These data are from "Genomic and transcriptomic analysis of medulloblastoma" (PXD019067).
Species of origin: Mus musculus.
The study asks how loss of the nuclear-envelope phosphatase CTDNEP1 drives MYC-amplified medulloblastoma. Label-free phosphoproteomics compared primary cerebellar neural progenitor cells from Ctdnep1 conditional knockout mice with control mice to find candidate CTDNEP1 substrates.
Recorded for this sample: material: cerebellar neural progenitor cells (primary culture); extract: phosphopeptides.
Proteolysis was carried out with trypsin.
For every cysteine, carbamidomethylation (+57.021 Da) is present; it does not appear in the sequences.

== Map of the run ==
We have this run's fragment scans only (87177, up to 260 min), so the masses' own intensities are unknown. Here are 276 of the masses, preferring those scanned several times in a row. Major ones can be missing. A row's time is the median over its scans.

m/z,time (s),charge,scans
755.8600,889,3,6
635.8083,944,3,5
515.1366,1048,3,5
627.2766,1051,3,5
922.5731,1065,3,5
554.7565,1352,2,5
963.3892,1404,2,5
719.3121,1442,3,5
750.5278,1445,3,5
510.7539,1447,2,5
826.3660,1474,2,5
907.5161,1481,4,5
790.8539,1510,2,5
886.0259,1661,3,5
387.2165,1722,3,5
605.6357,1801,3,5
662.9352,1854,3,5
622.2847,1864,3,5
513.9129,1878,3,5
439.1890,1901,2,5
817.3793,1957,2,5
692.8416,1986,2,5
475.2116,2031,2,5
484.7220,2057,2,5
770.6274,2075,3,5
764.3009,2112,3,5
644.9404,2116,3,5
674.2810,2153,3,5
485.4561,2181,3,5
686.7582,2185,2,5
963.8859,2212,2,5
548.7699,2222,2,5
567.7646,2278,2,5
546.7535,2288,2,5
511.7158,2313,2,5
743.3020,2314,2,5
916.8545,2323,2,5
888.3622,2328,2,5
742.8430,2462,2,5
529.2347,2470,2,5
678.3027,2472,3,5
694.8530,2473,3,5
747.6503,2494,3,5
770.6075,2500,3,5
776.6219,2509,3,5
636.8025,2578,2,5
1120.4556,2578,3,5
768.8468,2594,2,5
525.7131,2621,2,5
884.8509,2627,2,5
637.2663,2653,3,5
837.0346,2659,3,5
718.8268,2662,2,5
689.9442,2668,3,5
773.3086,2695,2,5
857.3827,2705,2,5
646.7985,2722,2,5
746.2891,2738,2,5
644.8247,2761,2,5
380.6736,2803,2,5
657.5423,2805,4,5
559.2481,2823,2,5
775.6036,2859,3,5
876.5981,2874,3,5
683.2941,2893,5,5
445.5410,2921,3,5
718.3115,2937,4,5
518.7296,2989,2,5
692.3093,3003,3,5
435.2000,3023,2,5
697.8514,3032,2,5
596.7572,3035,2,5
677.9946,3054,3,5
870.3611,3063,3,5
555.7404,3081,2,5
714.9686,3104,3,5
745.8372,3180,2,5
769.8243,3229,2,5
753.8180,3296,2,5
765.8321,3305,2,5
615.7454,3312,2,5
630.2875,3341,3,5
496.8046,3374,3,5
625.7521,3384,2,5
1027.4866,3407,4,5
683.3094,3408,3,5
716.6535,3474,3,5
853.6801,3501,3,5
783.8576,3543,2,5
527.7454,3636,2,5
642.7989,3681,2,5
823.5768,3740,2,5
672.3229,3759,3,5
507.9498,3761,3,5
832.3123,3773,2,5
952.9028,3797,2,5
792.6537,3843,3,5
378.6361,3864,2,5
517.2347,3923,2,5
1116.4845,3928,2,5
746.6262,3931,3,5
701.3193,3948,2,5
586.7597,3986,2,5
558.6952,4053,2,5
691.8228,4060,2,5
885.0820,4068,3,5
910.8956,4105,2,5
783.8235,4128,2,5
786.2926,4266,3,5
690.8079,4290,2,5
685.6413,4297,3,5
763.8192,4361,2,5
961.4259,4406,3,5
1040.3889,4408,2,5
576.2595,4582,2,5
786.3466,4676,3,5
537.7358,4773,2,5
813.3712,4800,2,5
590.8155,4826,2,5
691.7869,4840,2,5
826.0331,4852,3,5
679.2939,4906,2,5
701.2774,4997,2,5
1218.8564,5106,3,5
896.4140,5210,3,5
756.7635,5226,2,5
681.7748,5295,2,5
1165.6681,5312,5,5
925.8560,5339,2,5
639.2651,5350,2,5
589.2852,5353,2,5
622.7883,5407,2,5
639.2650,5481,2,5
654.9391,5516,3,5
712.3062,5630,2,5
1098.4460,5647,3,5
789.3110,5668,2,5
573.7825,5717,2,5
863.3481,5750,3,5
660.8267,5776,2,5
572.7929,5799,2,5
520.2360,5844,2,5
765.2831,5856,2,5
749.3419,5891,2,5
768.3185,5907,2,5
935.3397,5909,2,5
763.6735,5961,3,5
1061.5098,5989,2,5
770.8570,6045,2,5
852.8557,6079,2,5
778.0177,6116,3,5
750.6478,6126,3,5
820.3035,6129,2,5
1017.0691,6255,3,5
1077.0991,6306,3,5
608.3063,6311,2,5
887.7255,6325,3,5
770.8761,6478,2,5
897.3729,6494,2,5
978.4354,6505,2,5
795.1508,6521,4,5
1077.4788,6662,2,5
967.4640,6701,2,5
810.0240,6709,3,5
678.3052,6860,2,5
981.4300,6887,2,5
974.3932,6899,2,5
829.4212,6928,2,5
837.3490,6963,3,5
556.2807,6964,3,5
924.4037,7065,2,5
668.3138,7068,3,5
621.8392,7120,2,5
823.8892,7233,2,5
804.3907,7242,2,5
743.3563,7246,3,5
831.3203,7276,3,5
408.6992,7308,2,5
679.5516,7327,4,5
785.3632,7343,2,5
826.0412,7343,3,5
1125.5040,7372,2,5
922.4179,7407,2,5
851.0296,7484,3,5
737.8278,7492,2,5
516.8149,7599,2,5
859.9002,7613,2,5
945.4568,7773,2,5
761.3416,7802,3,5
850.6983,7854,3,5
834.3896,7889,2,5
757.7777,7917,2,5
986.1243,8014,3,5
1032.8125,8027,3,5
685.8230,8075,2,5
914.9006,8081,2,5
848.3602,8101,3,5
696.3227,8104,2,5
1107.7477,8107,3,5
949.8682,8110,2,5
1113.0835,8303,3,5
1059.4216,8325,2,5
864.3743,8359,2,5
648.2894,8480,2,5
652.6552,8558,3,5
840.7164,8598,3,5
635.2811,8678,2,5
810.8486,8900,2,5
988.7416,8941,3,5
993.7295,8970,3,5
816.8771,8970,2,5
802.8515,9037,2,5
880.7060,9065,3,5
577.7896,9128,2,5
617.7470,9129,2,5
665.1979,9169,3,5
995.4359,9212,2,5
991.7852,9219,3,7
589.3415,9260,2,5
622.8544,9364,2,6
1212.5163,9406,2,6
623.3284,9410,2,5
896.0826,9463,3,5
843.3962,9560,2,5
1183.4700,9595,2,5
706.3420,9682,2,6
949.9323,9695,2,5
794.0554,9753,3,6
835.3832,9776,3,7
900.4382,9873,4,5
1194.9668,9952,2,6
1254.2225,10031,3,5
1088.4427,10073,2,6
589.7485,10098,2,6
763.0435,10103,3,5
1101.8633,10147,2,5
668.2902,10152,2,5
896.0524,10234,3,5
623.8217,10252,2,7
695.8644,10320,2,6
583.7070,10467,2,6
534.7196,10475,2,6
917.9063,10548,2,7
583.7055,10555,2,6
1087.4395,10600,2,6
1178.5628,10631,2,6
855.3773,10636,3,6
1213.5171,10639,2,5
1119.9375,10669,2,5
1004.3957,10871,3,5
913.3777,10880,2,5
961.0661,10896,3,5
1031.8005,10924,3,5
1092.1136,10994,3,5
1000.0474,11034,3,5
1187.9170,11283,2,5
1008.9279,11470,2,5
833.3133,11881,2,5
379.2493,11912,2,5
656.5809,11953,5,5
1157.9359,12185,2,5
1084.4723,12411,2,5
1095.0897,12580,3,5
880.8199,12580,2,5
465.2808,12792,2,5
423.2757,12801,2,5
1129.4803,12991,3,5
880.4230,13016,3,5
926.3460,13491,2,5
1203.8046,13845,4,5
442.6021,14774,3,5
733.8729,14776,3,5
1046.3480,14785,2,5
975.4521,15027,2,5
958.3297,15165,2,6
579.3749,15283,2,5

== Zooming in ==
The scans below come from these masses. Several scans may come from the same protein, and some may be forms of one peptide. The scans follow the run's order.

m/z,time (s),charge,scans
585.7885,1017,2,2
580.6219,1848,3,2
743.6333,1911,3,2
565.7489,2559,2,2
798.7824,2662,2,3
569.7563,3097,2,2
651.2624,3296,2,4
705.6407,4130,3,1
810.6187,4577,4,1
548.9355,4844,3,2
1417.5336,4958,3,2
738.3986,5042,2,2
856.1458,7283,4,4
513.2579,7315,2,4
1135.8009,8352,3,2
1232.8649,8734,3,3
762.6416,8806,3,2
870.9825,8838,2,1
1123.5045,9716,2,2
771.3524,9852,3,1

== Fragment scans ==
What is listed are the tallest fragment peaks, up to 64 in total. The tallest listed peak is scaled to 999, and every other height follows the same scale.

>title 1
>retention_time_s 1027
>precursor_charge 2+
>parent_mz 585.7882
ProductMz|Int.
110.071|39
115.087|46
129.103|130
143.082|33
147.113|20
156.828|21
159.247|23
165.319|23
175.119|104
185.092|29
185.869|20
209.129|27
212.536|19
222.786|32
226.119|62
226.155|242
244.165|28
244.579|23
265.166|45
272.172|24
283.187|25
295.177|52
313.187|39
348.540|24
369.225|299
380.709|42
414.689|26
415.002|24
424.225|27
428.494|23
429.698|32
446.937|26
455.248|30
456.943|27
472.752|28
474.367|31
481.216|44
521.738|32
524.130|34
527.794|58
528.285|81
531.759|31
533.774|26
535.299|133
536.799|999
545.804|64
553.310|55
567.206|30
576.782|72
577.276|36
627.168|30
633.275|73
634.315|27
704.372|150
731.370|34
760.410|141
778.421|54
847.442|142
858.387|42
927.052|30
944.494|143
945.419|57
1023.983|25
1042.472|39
Peak identities:
* 175.119 = y_1 +R
* 272.172 = y_2 +P
* 369.225 = y_3 +P
* 633.275 = y_5 +PS[Phospho]
* 858.387 = y_7 +PQ
* 429.698 = y_7++
* 945.419 = y_8 +S
* 1042.472 = y_9 +P
* 521.738 = y_9++
* 226.155 = b_2 +KP
* 313.187 = b_3 +S
* 535.299 = y_5-H3PO4
* 760.410 = y_7-H3PO4
* 380.709 = y_7-H3PO4++
* 847.442 = y_8-H3PO4
* 424.225 = y_8-H3PO4++
* 944.494 = y_9-H3PO4
* 472.752 = y_9-H3PO4++
* 209.129 = b_2-NH3
* 295.177 = b_3-H2O
* 704.372 = b_7-H3PO4
* 536.799 = precursor-H3PO4++
* 576.782 = precursor-H2O++
* 577.276 = precursor-NH3++
* 185.092 = PS internal
* 226.119 = PQ internal
Leading candidate: KPSPQPS[Phospho]PPR
Match probability: 0.99
Protein: Cyclin-K (Ccnk, O88874)

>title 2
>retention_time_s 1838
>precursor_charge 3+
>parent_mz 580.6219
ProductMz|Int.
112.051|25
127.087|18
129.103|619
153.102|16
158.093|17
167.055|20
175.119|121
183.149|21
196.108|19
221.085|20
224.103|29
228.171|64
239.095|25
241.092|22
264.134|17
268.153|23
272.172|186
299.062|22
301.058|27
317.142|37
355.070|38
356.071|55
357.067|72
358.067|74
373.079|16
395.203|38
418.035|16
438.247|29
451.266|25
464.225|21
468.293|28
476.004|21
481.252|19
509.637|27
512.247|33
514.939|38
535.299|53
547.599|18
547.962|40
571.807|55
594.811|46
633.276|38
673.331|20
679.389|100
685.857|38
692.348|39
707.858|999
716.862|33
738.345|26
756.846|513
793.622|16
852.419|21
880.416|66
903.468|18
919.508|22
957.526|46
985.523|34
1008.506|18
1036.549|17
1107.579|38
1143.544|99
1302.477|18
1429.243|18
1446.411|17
Peak identities:
* 175.119 = y_1 +R
* 272.172 = y_2 +P
* 633.276 = y_5 +PPS[Phospho]
* 317.142 = y_5++
* 756.846 = y_13++
* 547.599 = y_14+++ +K
* 228.171 = b_2 +VK
* 1036.549 = b_9
* 1107.579 = b_10 +A
* 158.093 = y_1-NH3
* 438.247 = y_4-H3PO4
* 535.299 = y_5-H3PO4
* 268.153 = y_5-H3PO4++
* 903.468 = y_9-H3PO4
* 594.811 = y_11-H3PO4++
* 707.858 = y_13-H3PO4++
* 685.857 = b_13-H3PO4++
* 547.962 = precursor-H3PO4+++
* 512.247 = PERE internal
* 738.345 = PEREPE internal
Leading candidate: VKPEREPEAAPPS[Phospho]PR
Match probability: 0.99
Protein: DNA excision repair protein ERCC-5 (Ercc5, P35689)

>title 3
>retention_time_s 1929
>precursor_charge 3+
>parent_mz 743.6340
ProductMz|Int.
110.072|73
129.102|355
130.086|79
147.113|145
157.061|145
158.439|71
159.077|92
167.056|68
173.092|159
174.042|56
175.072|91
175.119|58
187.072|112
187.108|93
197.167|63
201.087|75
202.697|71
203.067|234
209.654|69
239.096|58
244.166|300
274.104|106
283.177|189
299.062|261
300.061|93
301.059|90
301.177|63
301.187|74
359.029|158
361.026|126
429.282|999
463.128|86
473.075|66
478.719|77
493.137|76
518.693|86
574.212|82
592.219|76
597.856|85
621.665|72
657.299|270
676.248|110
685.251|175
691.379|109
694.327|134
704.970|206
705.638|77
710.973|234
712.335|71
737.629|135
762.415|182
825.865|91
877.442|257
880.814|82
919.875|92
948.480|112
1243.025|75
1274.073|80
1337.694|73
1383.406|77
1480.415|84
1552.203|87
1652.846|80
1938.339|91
Peak identities:
* 147.113 = y_1 +K
* 429.282 = y_4 +PGK
* 691.379 = y_6 +FD
* 762.415 = y_7 +A
* 877.442 = y_8 +D
* 948.480 = y_9 +A
* 129.102 = y_1-H2O
* 130.086 = y_1-NH3
* 592.219 = b_10-H3PO4++
* 685.251 = b_12-H3PO4++
* 710.973 = precursor-H3PO4+++
* 737.629 = precursor-H2O+++
* 283.177 = PGK internal
* 110.072 = H immonium
Leading candidate: EKEHCDS[Phospho]EGEADAFDPGKK
Match probability: 0.90
Protein: Bromodomain-containing protein 9 (Brd9, Q3UQU0)

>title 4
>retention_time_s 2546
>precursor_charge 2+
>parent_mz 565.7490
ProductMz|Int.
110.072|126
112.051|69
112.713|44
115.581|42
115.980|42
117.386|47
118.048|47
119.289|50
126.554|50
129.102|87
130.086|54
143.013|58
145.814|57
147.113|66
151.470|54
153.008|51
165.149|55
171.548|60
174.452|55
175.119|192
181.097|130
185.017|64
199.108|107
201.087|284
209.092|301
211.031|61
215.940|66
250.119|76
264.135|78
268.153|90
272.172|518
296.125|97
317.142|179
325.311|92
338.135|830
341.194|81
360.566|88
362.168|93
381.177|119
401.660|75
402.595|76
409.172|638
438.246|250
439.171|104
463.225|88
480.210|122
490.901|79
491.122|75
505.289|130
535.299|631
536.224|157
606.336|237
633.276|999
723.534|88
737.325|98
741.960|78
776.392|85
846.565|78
Compared with scan 2, this peptide measures about 609.36 Da lighter. Shared peaks include scan 2's y_1, y_2, y_5 and y_5++.
Peak identities:
* 175.119 = y_1 +R
* 272.172 = y_2 +P
* 439.171 = y_3 +S[Phospho]
* 536.224 = y_4 +P
* 633.276 = y_5 +P
* 317.142 = y_5++
* 341.194 = y_3-H3PO4
* 438.246 = y_4-H3PO4
* 535.299 = y_5-H3PO4
* 268.153 = y_5-H3PO4++
* 606.336 = y_6-H3PO4
* 209.092 = b_2-H2O
* 338.135 = b_3-H2O
* 409.172 = b_4-H2O
* 480.210 = b_5-H2O
* 199.108 = a_2
* 201.087 = EA internal
Leading candidate: EPEAAPPS[Phospho]PR
Match probability: 0.99
Protein: DNA excision repair protein ERCC-5 (Ercc5, P35689)

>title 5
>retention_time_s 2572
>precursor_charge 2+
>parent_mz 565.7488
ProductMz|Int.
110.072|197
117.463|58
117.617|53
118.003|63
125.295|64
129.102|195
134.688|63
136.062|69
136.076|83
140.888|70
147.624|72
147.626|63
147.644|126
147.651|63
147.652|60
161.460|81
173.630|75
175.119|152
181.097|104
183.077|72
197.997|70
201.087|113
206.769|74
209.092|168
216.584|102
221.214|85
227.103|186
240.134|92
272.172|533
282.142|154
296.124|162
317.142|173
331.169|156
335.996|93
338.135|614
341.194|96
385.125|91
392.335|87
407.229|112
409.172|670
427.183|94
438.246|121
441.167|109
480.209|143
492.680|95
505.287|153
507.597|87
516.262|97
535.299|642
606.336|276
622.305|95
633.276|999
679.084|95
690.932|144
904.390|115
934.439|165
Same precursor as scan 4 and at about the same time. Shared peaks include scan 4's y_1, y_2, y_5 and y_5++.
Peak identities:
* 175.119 = y_1 +R
* 272.172 = y_2 +P
* 633.276 = y_5 +PPS[Phospho]
* 317.142 = y_5++
* 904.390 = y_8 +EAA
* 227.103 = b_2 +EP
* 427.183 = b_4 +EA
* 341.194 = y_3-H3PO4
* 438.246 = y_4-H3PO4
* 535.299 = y_5-H3PO4
* 606.336 = y_6-H3PO4
* 209.092 = b_2-H2O
* 338.135 = b_3-H2O
* 409.172 = b_4-H2O
* 480.209 = b_5-H2O
* 183.077 = EA-H2O internal
* 201.087 = EA internal
* 240.134 = AAP internal
Leading candidate: EPEAAPPS[Phospho]PR
Match probability: 0.99
Protein: DNA excision repair protein ERCC-5 (Ercc5, P35689)

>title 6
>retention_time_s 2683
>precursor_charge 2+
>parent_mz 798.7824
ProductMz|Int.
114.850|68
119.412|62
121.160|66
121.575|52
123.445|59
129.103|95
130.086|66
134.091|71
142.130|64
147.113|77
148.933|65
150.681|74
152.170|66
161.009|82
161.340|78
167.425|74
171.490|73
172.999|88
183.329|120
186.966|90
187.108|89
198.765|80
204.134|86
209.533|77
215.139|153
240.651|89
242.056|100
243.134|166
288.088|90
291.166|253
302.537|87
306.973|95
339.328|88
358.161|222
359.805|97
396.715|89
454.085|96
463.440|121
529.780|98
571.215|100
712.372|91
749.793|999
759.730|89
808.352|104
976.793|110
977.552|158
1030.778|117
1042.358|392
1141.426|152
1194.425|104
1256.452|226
Peak identities: none
Leading candidate: unassigned

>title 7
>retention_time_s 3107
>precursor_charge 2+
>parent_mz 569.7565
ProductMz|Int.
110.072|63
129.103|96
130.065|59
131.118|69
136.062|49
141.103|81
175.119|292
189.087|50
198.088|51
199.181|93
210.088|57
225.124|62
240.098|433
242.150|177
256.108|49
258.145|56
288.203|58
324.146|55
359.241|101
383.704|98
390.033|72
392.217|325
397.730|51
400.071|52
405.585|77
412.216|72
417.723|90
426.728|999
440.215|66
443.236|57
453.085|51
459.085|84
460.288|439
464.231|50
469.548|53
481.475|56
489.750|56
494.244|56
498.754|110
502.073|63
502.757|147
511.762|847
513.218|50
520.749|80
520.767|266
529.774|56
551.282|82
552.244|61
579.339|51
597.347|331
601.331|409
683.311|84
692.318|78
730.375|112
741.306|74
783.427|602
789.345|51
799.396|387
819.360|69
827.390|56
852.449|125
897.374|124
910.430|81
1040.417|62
Peak identities:
* 175.119 = y_1 +R
* 288.203 = y_2 +L
* 359.241 = y_3 +A
* 460.288 = y_4 +T
* 597.347 = y_5 +H
* 783.427 = y_6 +W
* 392.217 = y_6++
* 189.087 = b_2 +ST
* 579.339 = y_5-H2O
* 383.704 = y_6-NH3++
* 852.449 = y_7-H3PO4
* 426.728 = y_7-H3PO4++
* 520.767 = precursor-H3PO4++
* 324.146 = WH internal
* 110.072 = H immonium
Leading candidate: STS[Phospho]WHTALR
Match probability: 0.99
Protein: Triple functional domain protein (Trio, Q0KL02)

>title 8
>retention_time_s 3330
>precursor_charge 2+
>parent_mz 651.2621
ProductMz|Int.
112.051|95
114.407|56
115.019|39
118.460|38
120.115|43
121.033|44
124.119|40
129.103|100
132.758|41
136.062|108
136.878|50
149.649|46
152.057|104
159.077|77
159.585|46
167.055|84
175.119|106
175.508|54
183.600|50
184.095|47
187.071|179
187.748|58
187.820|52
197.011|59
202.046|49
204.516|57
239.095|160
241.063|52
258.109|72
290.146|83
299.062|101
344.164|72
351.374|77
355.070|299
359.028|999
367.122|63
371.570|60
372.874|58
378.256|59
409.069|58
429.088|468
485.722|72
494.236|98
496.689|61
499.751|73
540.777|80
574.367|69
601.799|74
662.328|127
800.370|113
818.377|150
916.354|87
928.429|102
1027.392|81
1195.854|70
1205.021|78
Peak identities:
* 175.119 = y_1 +R
* 290.146 = y_2 +D
* 494.236 = y_4 +FG
* 662.328 = y_6 +PA
* 916.354 = y_8 +SS[Phospho]
* 187.071 = b_2 +DA
* 258.109 = b_3 +A
* 818.377 = y_8-H3PO4
* 1027.392 = y_9-NH3
* 159.077 = a_2
Leading candidate: DAAQSS[Phospho]PAFGDR
Match probability: 0.80
Close rivals: DAAQS[Phospho]SPAFGDR - 0.20
Protein: Delta-aminolevulinic acid dehydratase (Alad, P10518)

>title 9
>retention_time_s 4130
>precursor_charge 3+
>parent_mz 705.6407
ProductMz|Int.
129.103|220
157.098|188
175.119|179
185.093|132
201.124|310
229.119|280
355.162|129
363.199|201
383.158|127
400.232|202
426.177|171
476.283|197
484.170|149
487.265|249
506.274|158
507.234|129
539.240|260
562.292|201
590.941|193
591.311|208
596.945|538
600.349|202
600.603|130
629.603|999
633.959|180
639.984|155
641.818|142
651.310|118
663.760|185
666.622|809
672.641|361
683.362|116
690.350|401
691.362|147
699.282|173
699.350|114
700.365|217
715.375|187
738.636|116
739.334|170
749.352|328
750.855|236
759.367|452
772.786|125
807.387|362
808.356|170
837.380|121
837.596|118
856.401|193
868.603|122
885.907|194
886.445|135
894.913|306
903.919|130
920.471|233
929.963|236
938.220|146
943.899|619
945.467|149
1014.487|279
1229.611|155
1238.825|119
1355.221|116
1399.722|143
Peak identities:
* 175.119 = y_1 +R
* 363.199 = y_3 +ST
* 476.283 = y_4 +L
* 591.311 = y_5 +D
* 807.387 = y_7 +TD
* 920.471 = y_8 +L
* 651.310 = y_11++ +HED
* 943.899 = y_16++
* 629.603 = y_16+++
* 229.119 = b_2 +VE
* 894.913 = y_16-H3PO4++
* 201.124 = a_2
Leading candidate: VEPPHSS[Phospho]HEDLTDDLSTR
Match probability: 0.45
Close rivals: VEPPHS[Phospho]SHEDLTDDLSTR - 0.45
Protein: Transmembrane protein 94 (Tmem94, Q7TSH8)

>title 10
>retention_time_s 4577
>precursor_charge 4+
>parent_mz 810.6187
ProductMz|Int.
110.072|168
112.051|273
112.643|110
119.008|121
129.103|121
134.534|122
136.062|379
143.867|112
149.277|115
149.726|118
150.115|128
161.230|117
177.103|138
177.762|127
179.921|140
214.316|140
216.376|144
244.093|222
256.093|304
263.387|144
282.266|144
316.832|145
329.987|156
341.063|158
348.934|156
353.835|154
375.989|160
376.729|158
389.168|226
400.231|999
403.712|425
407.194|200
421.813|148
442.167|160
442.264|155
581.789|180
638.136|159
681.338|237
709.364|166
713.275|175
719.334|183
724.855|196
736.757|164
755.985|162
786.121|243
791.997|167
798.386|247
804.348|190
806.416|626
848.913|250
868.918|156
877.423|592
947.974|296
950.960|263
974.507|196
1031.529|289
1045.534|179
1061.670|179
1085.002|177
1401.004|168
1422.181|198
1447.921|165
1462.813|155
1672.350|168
Peak identities:
* 400.231 = y_3 +PQR
* 709.364 = y_6 +PPD
* 806.416 = y_7 +P
* 403.712 = y_7++
* 974.507 = y_9 +PA
* 1031.529 = y_10 +G
* 755.985 = b_21+++
* 1422.181 = y_27-H3PO4++
* 786.121 = precursor-H3PO4++++
* 407.194 = PPPD internal
* 110.072 = H immonium
Leading candidate: [Acetyl]-AGQPSHMPHGGS[Phospho]PNHLCHALGPAPPPDPQR
Match probability: 0.40
Close rivals: [Acetyl]-AGQPS[Phospho]HMPHGGSPNHLCHALGPAPPPDPQR - 0.20
Protein: Serine/threonine-protein kinase Nek6 (Nek6, Q9ES70), if the peptide is right

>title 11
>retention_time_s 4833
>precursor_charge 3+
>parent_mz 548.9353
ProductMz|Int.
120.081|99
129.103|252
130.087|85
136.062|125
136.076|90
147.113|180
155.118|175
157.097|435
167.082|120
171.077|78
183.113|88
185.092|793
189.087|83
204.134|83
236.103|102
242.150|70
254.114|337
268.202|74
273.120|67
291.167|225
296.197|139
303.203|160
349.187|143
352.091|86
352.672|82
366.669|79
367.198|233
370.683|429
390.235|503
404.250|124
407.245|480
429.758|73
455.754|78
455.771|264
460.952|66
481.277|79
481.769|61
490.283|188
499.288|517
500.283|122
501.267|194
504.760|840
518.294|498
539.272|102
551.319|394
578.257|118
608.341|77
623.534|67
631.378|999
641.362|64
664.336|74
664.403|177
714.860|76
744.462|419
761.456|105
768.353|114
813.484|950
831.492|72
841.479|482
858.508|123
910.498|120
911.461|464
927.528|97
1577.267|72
Peak identities:
* 147.113 = y_1 +K
* 204.134 = y_2 +G
* 291.167 = y_3 +S
* 404.250 = y_4 +L
* 551.319 = y_5 +F
* 664.403 = y_6 +I
* 761.456 = y_7 +P
* 858.508 = y_8 +P
* 429.758 = y_8++
* 664.336 = y_12++
* 714.860 = y_13++ +T
* 129.103 = y_1-H2O
* 130.087 = y_1-NH3
* 841.479 = y_8-NH3
* 927.528 = y_9-H3PO4
* 189.087 = a_2
* 120.081 = F immonium
Leading candidate: ESTSSKS[Phospho]PPIFLSGK
Match probability: 0.55
Close rivals: ESTS[Phospho]SKSPPIFLSGK - 0.25; ESTSS[Phospho]KSPPIFLSGK - 0.10
Protein: General transcription factor II-I (Gtf2i, Q3UHU8)

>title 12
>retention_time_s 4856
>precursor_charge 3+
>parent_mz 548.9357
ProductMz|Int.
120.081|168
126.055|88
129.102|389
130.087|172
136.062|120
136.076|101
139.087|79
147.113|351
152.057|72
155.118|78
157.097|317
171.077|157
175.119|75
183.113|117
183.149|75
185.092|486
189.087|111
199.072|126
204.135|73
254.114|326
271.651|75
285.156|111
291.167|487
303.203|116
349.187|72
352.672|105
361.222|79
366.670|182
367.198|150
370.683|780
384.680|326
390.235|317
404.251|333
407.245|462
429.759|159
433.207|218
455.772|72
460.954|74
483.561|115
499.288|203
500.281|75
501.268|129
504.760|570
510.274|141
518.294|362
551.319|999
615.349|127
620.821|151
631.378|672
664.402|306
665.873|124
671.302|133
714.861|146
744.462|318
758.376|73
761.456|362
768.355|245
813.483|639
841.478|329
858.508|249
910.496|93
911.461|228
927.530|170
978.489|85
Peak identities:
* 147.113 = y_1 +K
* 204.135 = y_2 +G
* 291.167 = y_3 +S
* 404.251 = y_4 +L
* 551.319 = y_5 +F
* 664.402 = y_6 +I
* 761.456 = y_7 +P
* 858.508 = y_8 +P
* 429.759 = y_8++
* 620.821 = y_11++ +SKS[Phospho]
* 714.861 = y_13++ +TS
* 758.376 = y_14++ +S
* 129.102 = y_1-H2O
* 130.087 = y_1-NH3
* 841.478 = y_8-NH3
* 927.530 = y_9-H3PO4
* 615.349 = y_12-H3PO4++
* 665.873 = y_13-H3PO4++
* 199.072 = b_2-H2O
* 189.087 = a_2
* 120.081 = F immonium
Leading candidate: ESTSSKS[Phospho]PPIFLSGK
Match probability: 0.75
Close rivals: ESTSS[Phospho]KSPPIFLSGK - 0.20
Protein: General transcription factor II-I (Gtf2i, Q3UHU8)

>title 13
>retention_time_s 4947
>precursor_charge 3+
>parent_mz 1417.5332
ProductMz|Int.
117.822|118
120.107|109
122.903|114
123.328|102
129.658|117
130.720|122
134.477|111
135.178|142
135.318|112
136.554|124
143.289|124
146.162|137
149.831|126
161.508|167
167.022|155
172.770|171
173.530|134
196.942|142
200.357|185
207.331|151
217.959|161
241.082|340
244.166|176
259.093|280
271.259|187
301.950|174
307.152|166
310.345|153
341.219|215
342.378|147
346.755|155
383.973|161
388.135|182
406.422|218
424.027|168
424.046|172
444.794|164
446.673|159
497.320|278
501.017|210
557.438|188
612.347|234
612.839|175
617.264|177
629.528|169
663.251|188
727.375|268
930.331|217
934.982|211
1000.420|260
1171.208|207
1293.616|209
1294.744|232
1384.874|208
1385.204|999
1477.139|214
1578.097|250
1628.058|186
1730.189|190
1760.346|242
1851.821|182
Peak identities:
* 244.166 = y_2 +PK
* 341.219 = y_3 +P
* 497.320 = y_4 +R
* 612.347 = y_5 +D
* 727.375 = y_6 +D
* 307.152 = b_7-H3PO4++
* 1000.420 = b_10-H3PO4
* 1384.874 = precursor-H3PO4+++
Leading candidate: S[Phospho]AAGSEKEEEPEEEEEEEEEYDEEEEEEDDDRPPK
Match probability: 0.40
Close rivals: SAAGS[Phospho]EKEEEPEEEEEEEEEYDEEEEEEDDDRPPK - 0.15
Protein: Transcription elongation factor SPT5 (Supt5h, O55201), if the peptide is right

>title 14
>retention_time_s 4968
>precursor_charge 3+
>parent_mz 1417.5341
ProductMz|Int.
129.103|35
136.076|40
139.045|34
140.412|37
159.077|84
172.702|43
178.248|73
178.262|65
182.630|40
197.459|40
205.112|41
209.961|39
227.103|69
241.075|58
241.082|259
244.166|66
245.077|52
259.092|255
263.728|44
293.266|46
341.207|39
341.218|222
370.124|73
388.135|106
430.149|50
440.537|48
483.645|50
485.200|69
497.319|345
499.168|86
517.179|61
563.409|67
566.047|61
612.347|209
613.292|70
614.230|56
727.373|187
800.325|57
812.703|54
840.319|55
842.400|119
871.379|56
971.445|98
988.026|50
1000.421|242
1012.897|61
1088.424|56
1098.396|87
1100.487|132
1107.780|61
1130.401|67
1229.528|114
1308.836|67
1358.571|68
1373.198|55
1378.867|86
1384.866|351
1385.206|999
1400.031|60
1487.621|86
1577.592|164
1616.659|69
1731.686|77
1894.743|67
Peak identities:
* 244.166 = y_2 +PK
* 341.218 = y_3 +P
* 497.319 = y_4 +R
* 612.347 = y_5 +D
* 727.373 = y_6 +D
* 842.400 = y_7 +D
* 971.445 = y_8 +E
* 1100.487 = y_9 +E
* 1229.528 = y_10 +E
* 1358.571 = y_11 +E
* 1487.621 = y_12 +E
* 1616.659 = y_13 +E
* 1731.686 = y_14 +D
* 1894.743 = y_15 +Y
* 159.077 = b_2 +SA
* 840.319 = b_8
* 1098.396 = b_10 +EE
* 129.103 = y_1-H2O
* 800.325 = y_13-NH3++
* 485.200 = b_6-H3PO4
* 613.292 = b_7-H3PO4
* 871.379 = b_9-H3PO4
* 1000.421 = b_10-H3PO4
* 1384.866 = precursor-H3PO4+++
* 227.103 = EP internal
* 241.082 = EE-H2O internal
* 245.077 = DE internal
* 259.092 = EE internal
* 370.124 = EEE-H2O internal
* 388.135 = EEE internal
* 517.179 = EEEE internal
* 614.230 = PEEEE internal
* 136.076 = Y immonium
* 1385.206 = precursor-H3PO4+++ 13C
Leading candidate: SAAGS[Phospho]EKEEEPEEEEEEEEEYDEEEEEEDDDRPPK
Match probability: 0.90
Close rivals: S[Phospho]AAGSEKEEEPEEEEEEEEEYDEEEEEEDDDRPPK - 0.10
Protein: Transcription elongation factor SPT5 (Supt5h, O55201)

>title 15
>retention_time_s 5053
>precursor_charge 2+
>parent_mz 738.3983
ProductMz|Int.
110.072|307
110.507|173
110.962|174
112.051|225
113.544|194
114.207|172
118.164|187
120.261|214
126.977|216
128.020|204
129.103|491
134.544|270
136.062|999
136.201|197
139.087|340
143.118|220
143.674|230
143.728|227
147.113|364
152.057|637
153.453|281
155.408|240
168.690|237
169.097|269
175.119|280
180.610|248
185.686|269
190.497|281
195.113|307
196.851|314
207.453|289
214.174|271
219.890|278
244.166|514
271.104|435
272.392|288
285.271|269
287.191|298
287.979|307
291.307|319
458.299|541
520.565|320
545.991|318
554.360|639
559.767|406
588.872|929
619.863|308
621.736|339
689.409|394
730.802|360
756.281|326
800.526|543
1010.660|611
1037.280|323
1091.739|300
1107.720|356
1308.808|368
Peak identities:
* 147.113 = y_1 +K
* 458.299 = y_4 +PTL
* 800.526 = y_7 +LTK
* 1010.660 = y_9 +PI
* 1107.720 = y_10 +P
* 554.360 = y_10++
* 129.103 = y_1-H2O
* 588.872 = y_11-H3PO4++
* 271.104 = b_3-H3PO4
* 689.409 = precursor-H3PO4++
Leading candidate: SNS[Phospho]PPILTKPTLK
Match probability: 0.90
Close rivals: S[Phospho]NSPPILTKPTLK - 0.10
Protein: Histone acetyltransferase KAT6A (Kat6a, Q8BZ21)

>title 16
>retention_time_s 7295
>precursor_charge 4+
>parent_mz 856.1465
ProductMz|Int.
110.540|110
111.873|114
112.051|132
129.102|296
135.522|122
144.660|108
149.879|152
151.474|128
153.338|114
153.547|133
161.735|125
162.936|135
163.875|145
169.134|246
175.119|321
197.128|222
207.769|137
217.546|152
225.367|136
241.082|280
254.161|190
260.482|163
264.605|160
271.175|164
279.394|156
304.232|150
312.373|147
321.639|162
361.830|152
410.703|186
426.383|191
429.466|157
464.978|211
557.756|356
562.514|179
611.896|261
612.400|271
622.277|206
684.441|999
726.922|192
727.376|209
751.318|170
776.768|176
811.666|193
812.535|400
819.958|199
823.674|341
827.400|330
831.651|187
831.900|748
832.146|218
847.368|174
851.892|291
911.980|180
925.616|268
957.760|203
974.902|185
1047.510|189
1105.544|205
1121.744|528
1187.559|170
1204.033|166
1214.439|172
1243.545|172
Peak identities:
* 175.119 = y_1 +R
* 684.441 = y_6
* 812.535 = y_7 +K
* 925.616 = y_8 +L
* 1121.744 = y_10 +PV
* 611.896 = y_11++ +T
* 726.922 = y_13++ +DD
* 819.958 = y_15++ +DA
* 254.161 = b_2 +RP
* 727.376 = b_6
* 557.756 = b_9++ +EEE
* 1243.545 = b_10 +E
* 622.277 = b_10++
* 751.318 = b_12++ +EE
* 271.175 = y_2-NH3
* 911.980 = y_17-H3PO4++
* 1105.544 = y_20-H3PO4++
* 831.651 = precursor-H3PO4++++
* 851.892 = precursor-NH3++++
* 612.400 = y_11++ 13C
Leading candidate: RPSKEEEEEEEES[Phospho]DDADDTPVLKPVSLLR
Match probability: 0.90
Protein: Histone acetyltransferase KAT6A (Kat6a, Q8BZ21)

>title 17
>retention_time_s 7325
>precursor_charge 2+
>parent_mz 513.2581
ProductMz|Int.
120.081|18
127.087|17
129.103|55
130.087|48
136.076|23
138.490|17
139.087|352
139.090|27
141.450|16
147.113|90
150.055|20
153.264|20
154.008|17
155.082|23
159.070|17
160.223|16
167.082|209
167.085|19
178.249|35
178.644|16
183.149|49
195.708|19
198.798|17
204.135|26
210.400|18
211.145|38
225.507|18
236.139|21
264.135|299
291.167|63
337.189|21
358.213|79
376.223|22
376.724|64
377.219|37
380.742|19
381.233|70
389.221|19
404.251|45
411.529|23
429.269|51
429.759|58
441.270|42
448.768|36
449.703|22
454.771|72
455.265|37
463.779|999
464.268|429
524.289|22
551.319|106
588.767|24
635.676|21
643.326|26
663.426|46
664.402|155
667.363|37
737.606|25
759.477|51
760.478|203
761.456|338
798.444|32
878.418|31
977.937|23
Peak identities:
* 147.113 = y_1 +K
* 204.135 = y_2 +G
* 291.167 = y_3 +S
* 404.251 = y_4 +L
* 551.319 = y_5 +F
* 664.402 = y_6 +I
* 761.456 = y_7 +P
* 381.233 = y_7++
* 429.759 = y_8++ +P
* 129.103 = y_1-H2O
* 130.087 = y_1-NH3
* 167.082 = b_2-H3PO4
* 264.135 = b_3-H3PO4
* 377.219 = b_4-H3PO4
* 524.289 = b_5-H3PO4
* 464.268 = precursor-H3PO4++
* 183.149 = PI-CO internal
* 211.145 = PI internal
* 358.213 = PIF internal
* 455.265 = PPIF internal
* 120.081 = F immonium
Leading candidate: S[Phospho]PPIFLSGK
Match probability: 0.99
Protein: General transcription factor II-I (Gtf2i, Q3UHU8)

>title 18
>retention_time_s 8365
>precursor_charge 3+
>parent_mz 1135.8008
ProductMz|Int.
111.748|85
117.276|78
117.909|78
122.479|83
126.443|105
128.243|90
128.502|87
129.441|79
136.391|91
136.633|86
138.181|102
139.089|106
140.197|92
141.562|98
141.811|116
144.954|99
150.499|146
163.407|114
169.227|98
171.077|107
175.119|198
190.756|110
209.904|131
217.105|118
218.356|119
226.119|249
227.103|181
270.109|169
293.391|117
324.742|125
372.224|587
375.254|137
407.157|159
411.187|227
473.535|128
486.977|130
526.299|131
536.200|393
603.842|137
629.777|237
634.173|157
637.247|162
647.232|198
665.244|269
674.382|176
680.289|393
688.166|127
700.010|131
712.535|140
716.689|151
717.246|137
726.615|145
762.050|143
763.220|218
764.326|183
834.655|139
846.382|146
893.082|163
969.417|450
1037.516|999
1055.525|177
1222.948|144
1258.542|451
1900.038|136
Peak identities:
* 372.224 = y_3 +PQK
* 846.382 = y_7
* 1258.542 = y_11
* 629.777 = y_11++
* 764.326 = y_14++ +PGD
* 969.417 = y_18++
Leading candidate: WEELS[Phospho]TSGSQPDAPPDTPGDPEEGEDTEPQK
Match probability: 0.25
Close rivals: WEELSTSGS[Phospho]QPDAPPDTPGDPEEGEDTEPQK - 0.15; WEELSTS[Phospho]GSQPDAPPDTPGDPEEGEDTEPQK - 0.15; WEELST[Phospho]SGSQPDAPPDTPGDPEEGEDTEPQK - 0.05
Protein: Bifunctional polynucleotide phosphatase/kinase (Pnkp, Q9JLV6), if the peptide is right

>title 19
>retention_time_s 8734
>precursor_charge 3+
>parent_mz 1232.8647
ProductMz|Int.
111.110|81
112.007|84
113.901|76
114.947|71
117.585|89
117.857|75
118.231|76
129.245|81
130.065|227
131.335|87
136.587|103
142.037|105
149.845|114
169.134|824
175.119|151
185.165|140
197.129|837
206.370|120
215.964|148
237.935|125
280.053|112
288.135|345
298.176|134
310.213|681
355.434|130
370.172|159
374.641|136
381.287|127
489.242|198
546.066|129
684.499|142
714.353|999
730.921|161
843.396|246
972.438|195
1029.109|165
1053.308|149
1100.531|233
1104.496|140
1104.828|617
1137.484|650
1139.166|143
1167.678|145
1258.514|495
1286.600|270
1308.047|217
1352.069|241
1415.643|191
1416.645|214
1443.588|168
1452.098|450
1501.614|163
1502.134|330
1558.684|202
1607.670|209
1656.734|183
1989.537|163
Peak identities:
* 175.119 = y_1 +R
* 489.242 = y_4 +GQE
* 714.353 = y_6 +PQ
* 843.396 = y_7 +E
* 972.438 = y_8 +E
* 1100.531 = y_9 +K
* 1286.600 = y_11 +GE
* 1415.643 = y_12 +E
* 288.135 = b_2 +WT
* 1258.514 = y_22-H3PO4++
* 1308.047 = y_23-H3PO4++
* 1452.098 = y_26-H3PO4++
* 298.176 = TPV internal
* 310.213 = PVI internal
* 1416.645 = y_12 13C
Leading candidate: WTPVIVSNSVVS[Phospho]EDEDEEADEGEKEEPQGQER
Match probability: 0.85
Protein: Histone acetyltransferase KAT6A (Kat6a, Q8BZ21)

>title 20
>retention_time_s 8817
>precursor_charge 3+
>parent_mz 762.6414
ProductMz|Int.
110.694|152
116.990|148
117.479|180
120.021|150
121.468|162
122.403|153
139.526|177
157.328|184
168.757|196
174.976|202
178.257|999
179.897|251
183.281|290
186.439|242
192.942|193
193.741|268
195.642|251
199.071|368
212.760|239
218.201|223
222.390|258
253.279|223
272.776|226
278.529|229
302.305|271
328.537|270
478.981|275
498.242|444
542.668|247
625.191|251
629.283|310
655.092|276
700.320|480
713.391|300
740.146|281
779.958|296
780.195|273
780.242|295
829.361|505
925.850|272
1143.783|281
Peak identities:
* 498.242 = y_4
* 629.283 = y_5 +M
* 700.320 = y_6 +A
* 829.361 = y_7 +E
* 199.071 = b_2-H2O
Leading candidate: DTECLLQDSS[Phospho]DIEAMEGHR
Match probability: 0.25
Close rivals: DTECLLQDS[Phospho]SDIEAMEGHR - 0.20; DT[Phospho]ECLLQDSSDIEAMEGHR - 0.15
Protein: DNA excision repair protein ERCC-5 (Ercc5, P35689), if the peptide is right

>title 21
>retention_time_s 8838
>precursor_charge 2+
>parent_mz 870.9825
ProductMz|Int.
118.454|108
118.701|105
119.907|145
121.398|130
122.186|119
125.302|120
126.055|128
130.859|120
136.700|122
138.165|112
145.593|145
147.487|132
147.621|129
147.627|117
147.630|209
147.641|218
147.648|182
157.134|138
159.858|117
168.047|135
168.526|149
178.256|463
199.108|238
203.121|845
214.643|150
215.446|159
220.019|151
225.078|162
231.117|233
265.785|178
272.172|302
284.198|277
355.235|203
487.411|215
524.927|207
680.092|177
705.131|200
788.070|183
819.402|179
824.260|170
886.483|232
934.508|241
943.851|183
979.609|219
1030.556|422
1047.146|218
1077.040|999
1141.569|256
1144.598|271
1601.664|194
Peak identities:
* 1030.556 = y_10
* 1144.598 = y_11 +N
* 284.198 = b_3 +AIV
* 355.235 = b_4 +A
* 157.134 = a_2
Leading candidate: AIVAIENPADVSVISSR
Match probability: 0.70
Protein: Small ribosomal subunit protein uS2 (Rpsa, P14206), if the peptide is right

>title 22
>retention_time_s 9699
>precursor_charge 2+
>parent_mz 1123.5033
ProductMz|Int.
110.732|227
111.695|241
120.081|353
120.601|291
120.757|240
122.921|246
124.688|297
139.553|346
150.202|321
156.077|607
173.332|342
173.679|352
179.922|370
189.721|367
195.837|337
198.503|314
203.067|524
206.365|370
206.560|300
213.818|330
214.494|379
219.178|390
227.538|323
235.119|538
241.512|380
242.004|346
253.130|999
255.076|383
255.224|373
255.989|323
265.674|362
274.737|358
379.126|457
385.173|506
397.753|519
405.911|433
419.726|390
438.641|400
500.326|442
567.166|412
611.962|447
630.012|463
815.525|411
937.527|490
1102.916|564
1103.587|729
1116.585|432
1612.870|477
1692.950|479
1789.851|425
Peak identities:
* 156.077 = y_1 +H
* 253.130 = y_2 +P
* 1103.587 = y_11
* 203.067 = b_2 +DS
* 235.119 = y_2-H2O
* 385.173 = b_4-H3PO4
Leading candidate: DSLS[Phospho]VSSNDASPPASVASLQPH
Match probability: 0.30
Close rivals: DSLSVSSNDAS[Phospho]PPASVASLQPH - 0.20; DSLSVS[Phospho]SNDASPPASVASLQPH - 0.05
Protein: Triple functional domain protein (Trio, Q0KL02), if the peptide is right

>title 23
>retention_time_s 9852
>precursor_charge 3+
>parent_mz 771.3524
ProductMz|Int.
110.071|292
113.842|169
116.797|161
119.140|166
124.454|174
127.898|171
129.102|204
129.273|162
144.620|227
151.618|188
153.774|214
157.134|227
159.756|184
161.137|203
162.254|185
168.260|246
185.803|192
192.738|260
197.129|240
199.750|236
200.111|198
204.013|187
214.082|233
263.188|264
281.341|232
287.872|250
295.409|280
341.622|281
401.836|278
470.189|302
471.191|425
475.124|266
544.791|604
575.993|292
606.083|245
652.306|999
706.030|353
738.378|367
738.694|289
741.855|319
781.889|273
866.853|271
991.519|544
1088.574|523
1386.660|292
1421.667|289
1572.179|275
Peak identities:
* 991.519 = y_9
* 1088.574 = y_10 +P
* 544.791 = y_10++
* 781.889 = y_14++
* 652.306 = b_7-H3PO4
* 738.694 = precursor-H3PO4+++
* 110.071 = H immonium
Leading candidate: HSSGSLT[Phospho]PPVT[Phospho]PPITPSSSFR
Match probability: 0.30
Close rivals: HSSGS[Phospho]LTPPVT[Phospho]PPITPSSSFR - 0.10; HS[Phospho]SGSLTPPVT[Phospho]PPITPSSSFR - 0.10; HSS[Phospho]GSLTPPVT[Phospho]PPITPSSSFR - 0.05
Protein: Juxtaposed with another zinc finger protein 1 (Jazf1, Q80ZQ5), if the peptide is right

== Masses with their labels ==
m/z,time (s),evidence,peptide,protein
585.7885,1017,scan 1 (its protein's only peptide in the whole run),KPSPQPS[Phospho]PPR,Ccnk (rests on one peptide)
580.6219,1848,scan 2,VKPEREPEAAPPS[Phospho]PR,Ercc5
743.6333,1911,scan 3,EKEHCDS[Phospho]EGEADAFDPGKK,Brd9
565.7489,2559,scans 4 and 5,EPEAAPPS[Phospho]PR,Ercc5
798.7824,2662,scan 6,unknown,-
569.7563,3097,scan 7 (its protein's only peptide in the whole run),STS[Phospho]WHTALR,Trio (rests on one peptide)
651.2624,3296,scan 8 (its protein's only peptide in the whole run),DAAQSS[Phospho]PAFGDR (site uncertain),Alad (rests on one peptide)
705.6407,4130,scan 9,VEPPHSS[Phospho]HEDLTDDLSTR (site uncertain),Tmem94
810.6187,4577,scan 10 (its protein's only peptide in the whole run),[Acetyl]-AGQPSHMPHGGS[Phospho]PNHLCHALGPAPPPDPQR (only a guess),"Nek6, if the peptide is right (rests on one peptide)"
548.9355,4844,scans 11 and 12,ESTSSKS[Phospho]PPIFLSGK (site uncertain),Gtf2i
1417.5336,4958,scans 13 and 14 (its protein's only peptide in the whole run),SAAGS[Phospho]EKEEEPEEEEEEEEEYDEEEEEEDDDRPPK (site uncertain),Supt5h (rests on one peptide)
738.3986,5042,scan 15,SNS[Phospho]PPILTKPTLK (site uncertain),Kat6a
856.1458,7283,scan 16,RPSKEEEEEEEES[Phospho]DDADDTPVLKPVSLLR,Kat6a
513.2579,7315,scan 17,S[Phospho]PPIFLSGK,Gtf2i
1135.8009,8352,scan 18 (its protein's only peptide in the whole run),WEELS[Phospho]TSGSQPDAPPDTPGDPEEGEDTEPQK (only a guess),"Pnkp, if the peptide is right (rests on one peptide)"
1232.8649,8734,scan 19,WTPVIVSNSVVS[Phospho]EDEDEEADEGEKEEPQGQER,Kat6a
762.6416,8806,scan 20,DTECLLQDSS[Phospho]DIEAMEGHR (only a guess),"Ercc5, if the peptide is right"
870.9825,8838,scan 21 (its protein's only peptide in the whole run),AIVAIENPADVSVISSR (uncertain),"Rpsa, if the peptide is right (rests on one peptide)"
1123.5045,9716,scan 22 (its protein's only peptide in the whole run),DSLS[Phospho]VSSNDASPPASVASLQPH (only a guess),"Trio, if the peptide is right (rests on one peptide)"
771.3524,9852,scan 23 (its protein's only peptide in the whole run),HSSGSLT[Phospho]PPVT[Phospho]PPITPSSSFR (only a guess),"Jazf1, if the peptide is right (rests on one peptide)"

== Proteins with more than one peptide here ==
- Scans 2, 4 and 5: 2 peptides of DNA excision repair protein ERCC-5 (Ercc5, P35689). These scans cover residues 329-343 of its 1170 residues. Scan 20 may belong here too.
- Scans 11, 12 and 17: 2 peptides of General transcription factor II-I (Gtf2i, Q3UHU8). These scans cover residues 777-791 of its 962 residues.
- Scans 15, 16 and 19: 3 peptides of Histone acetyltransferase KAT6A (Kat6a, Q8BZ21). These scans cover residues 775-806, 999-1011 and 1103-1131 of its 2003 residues.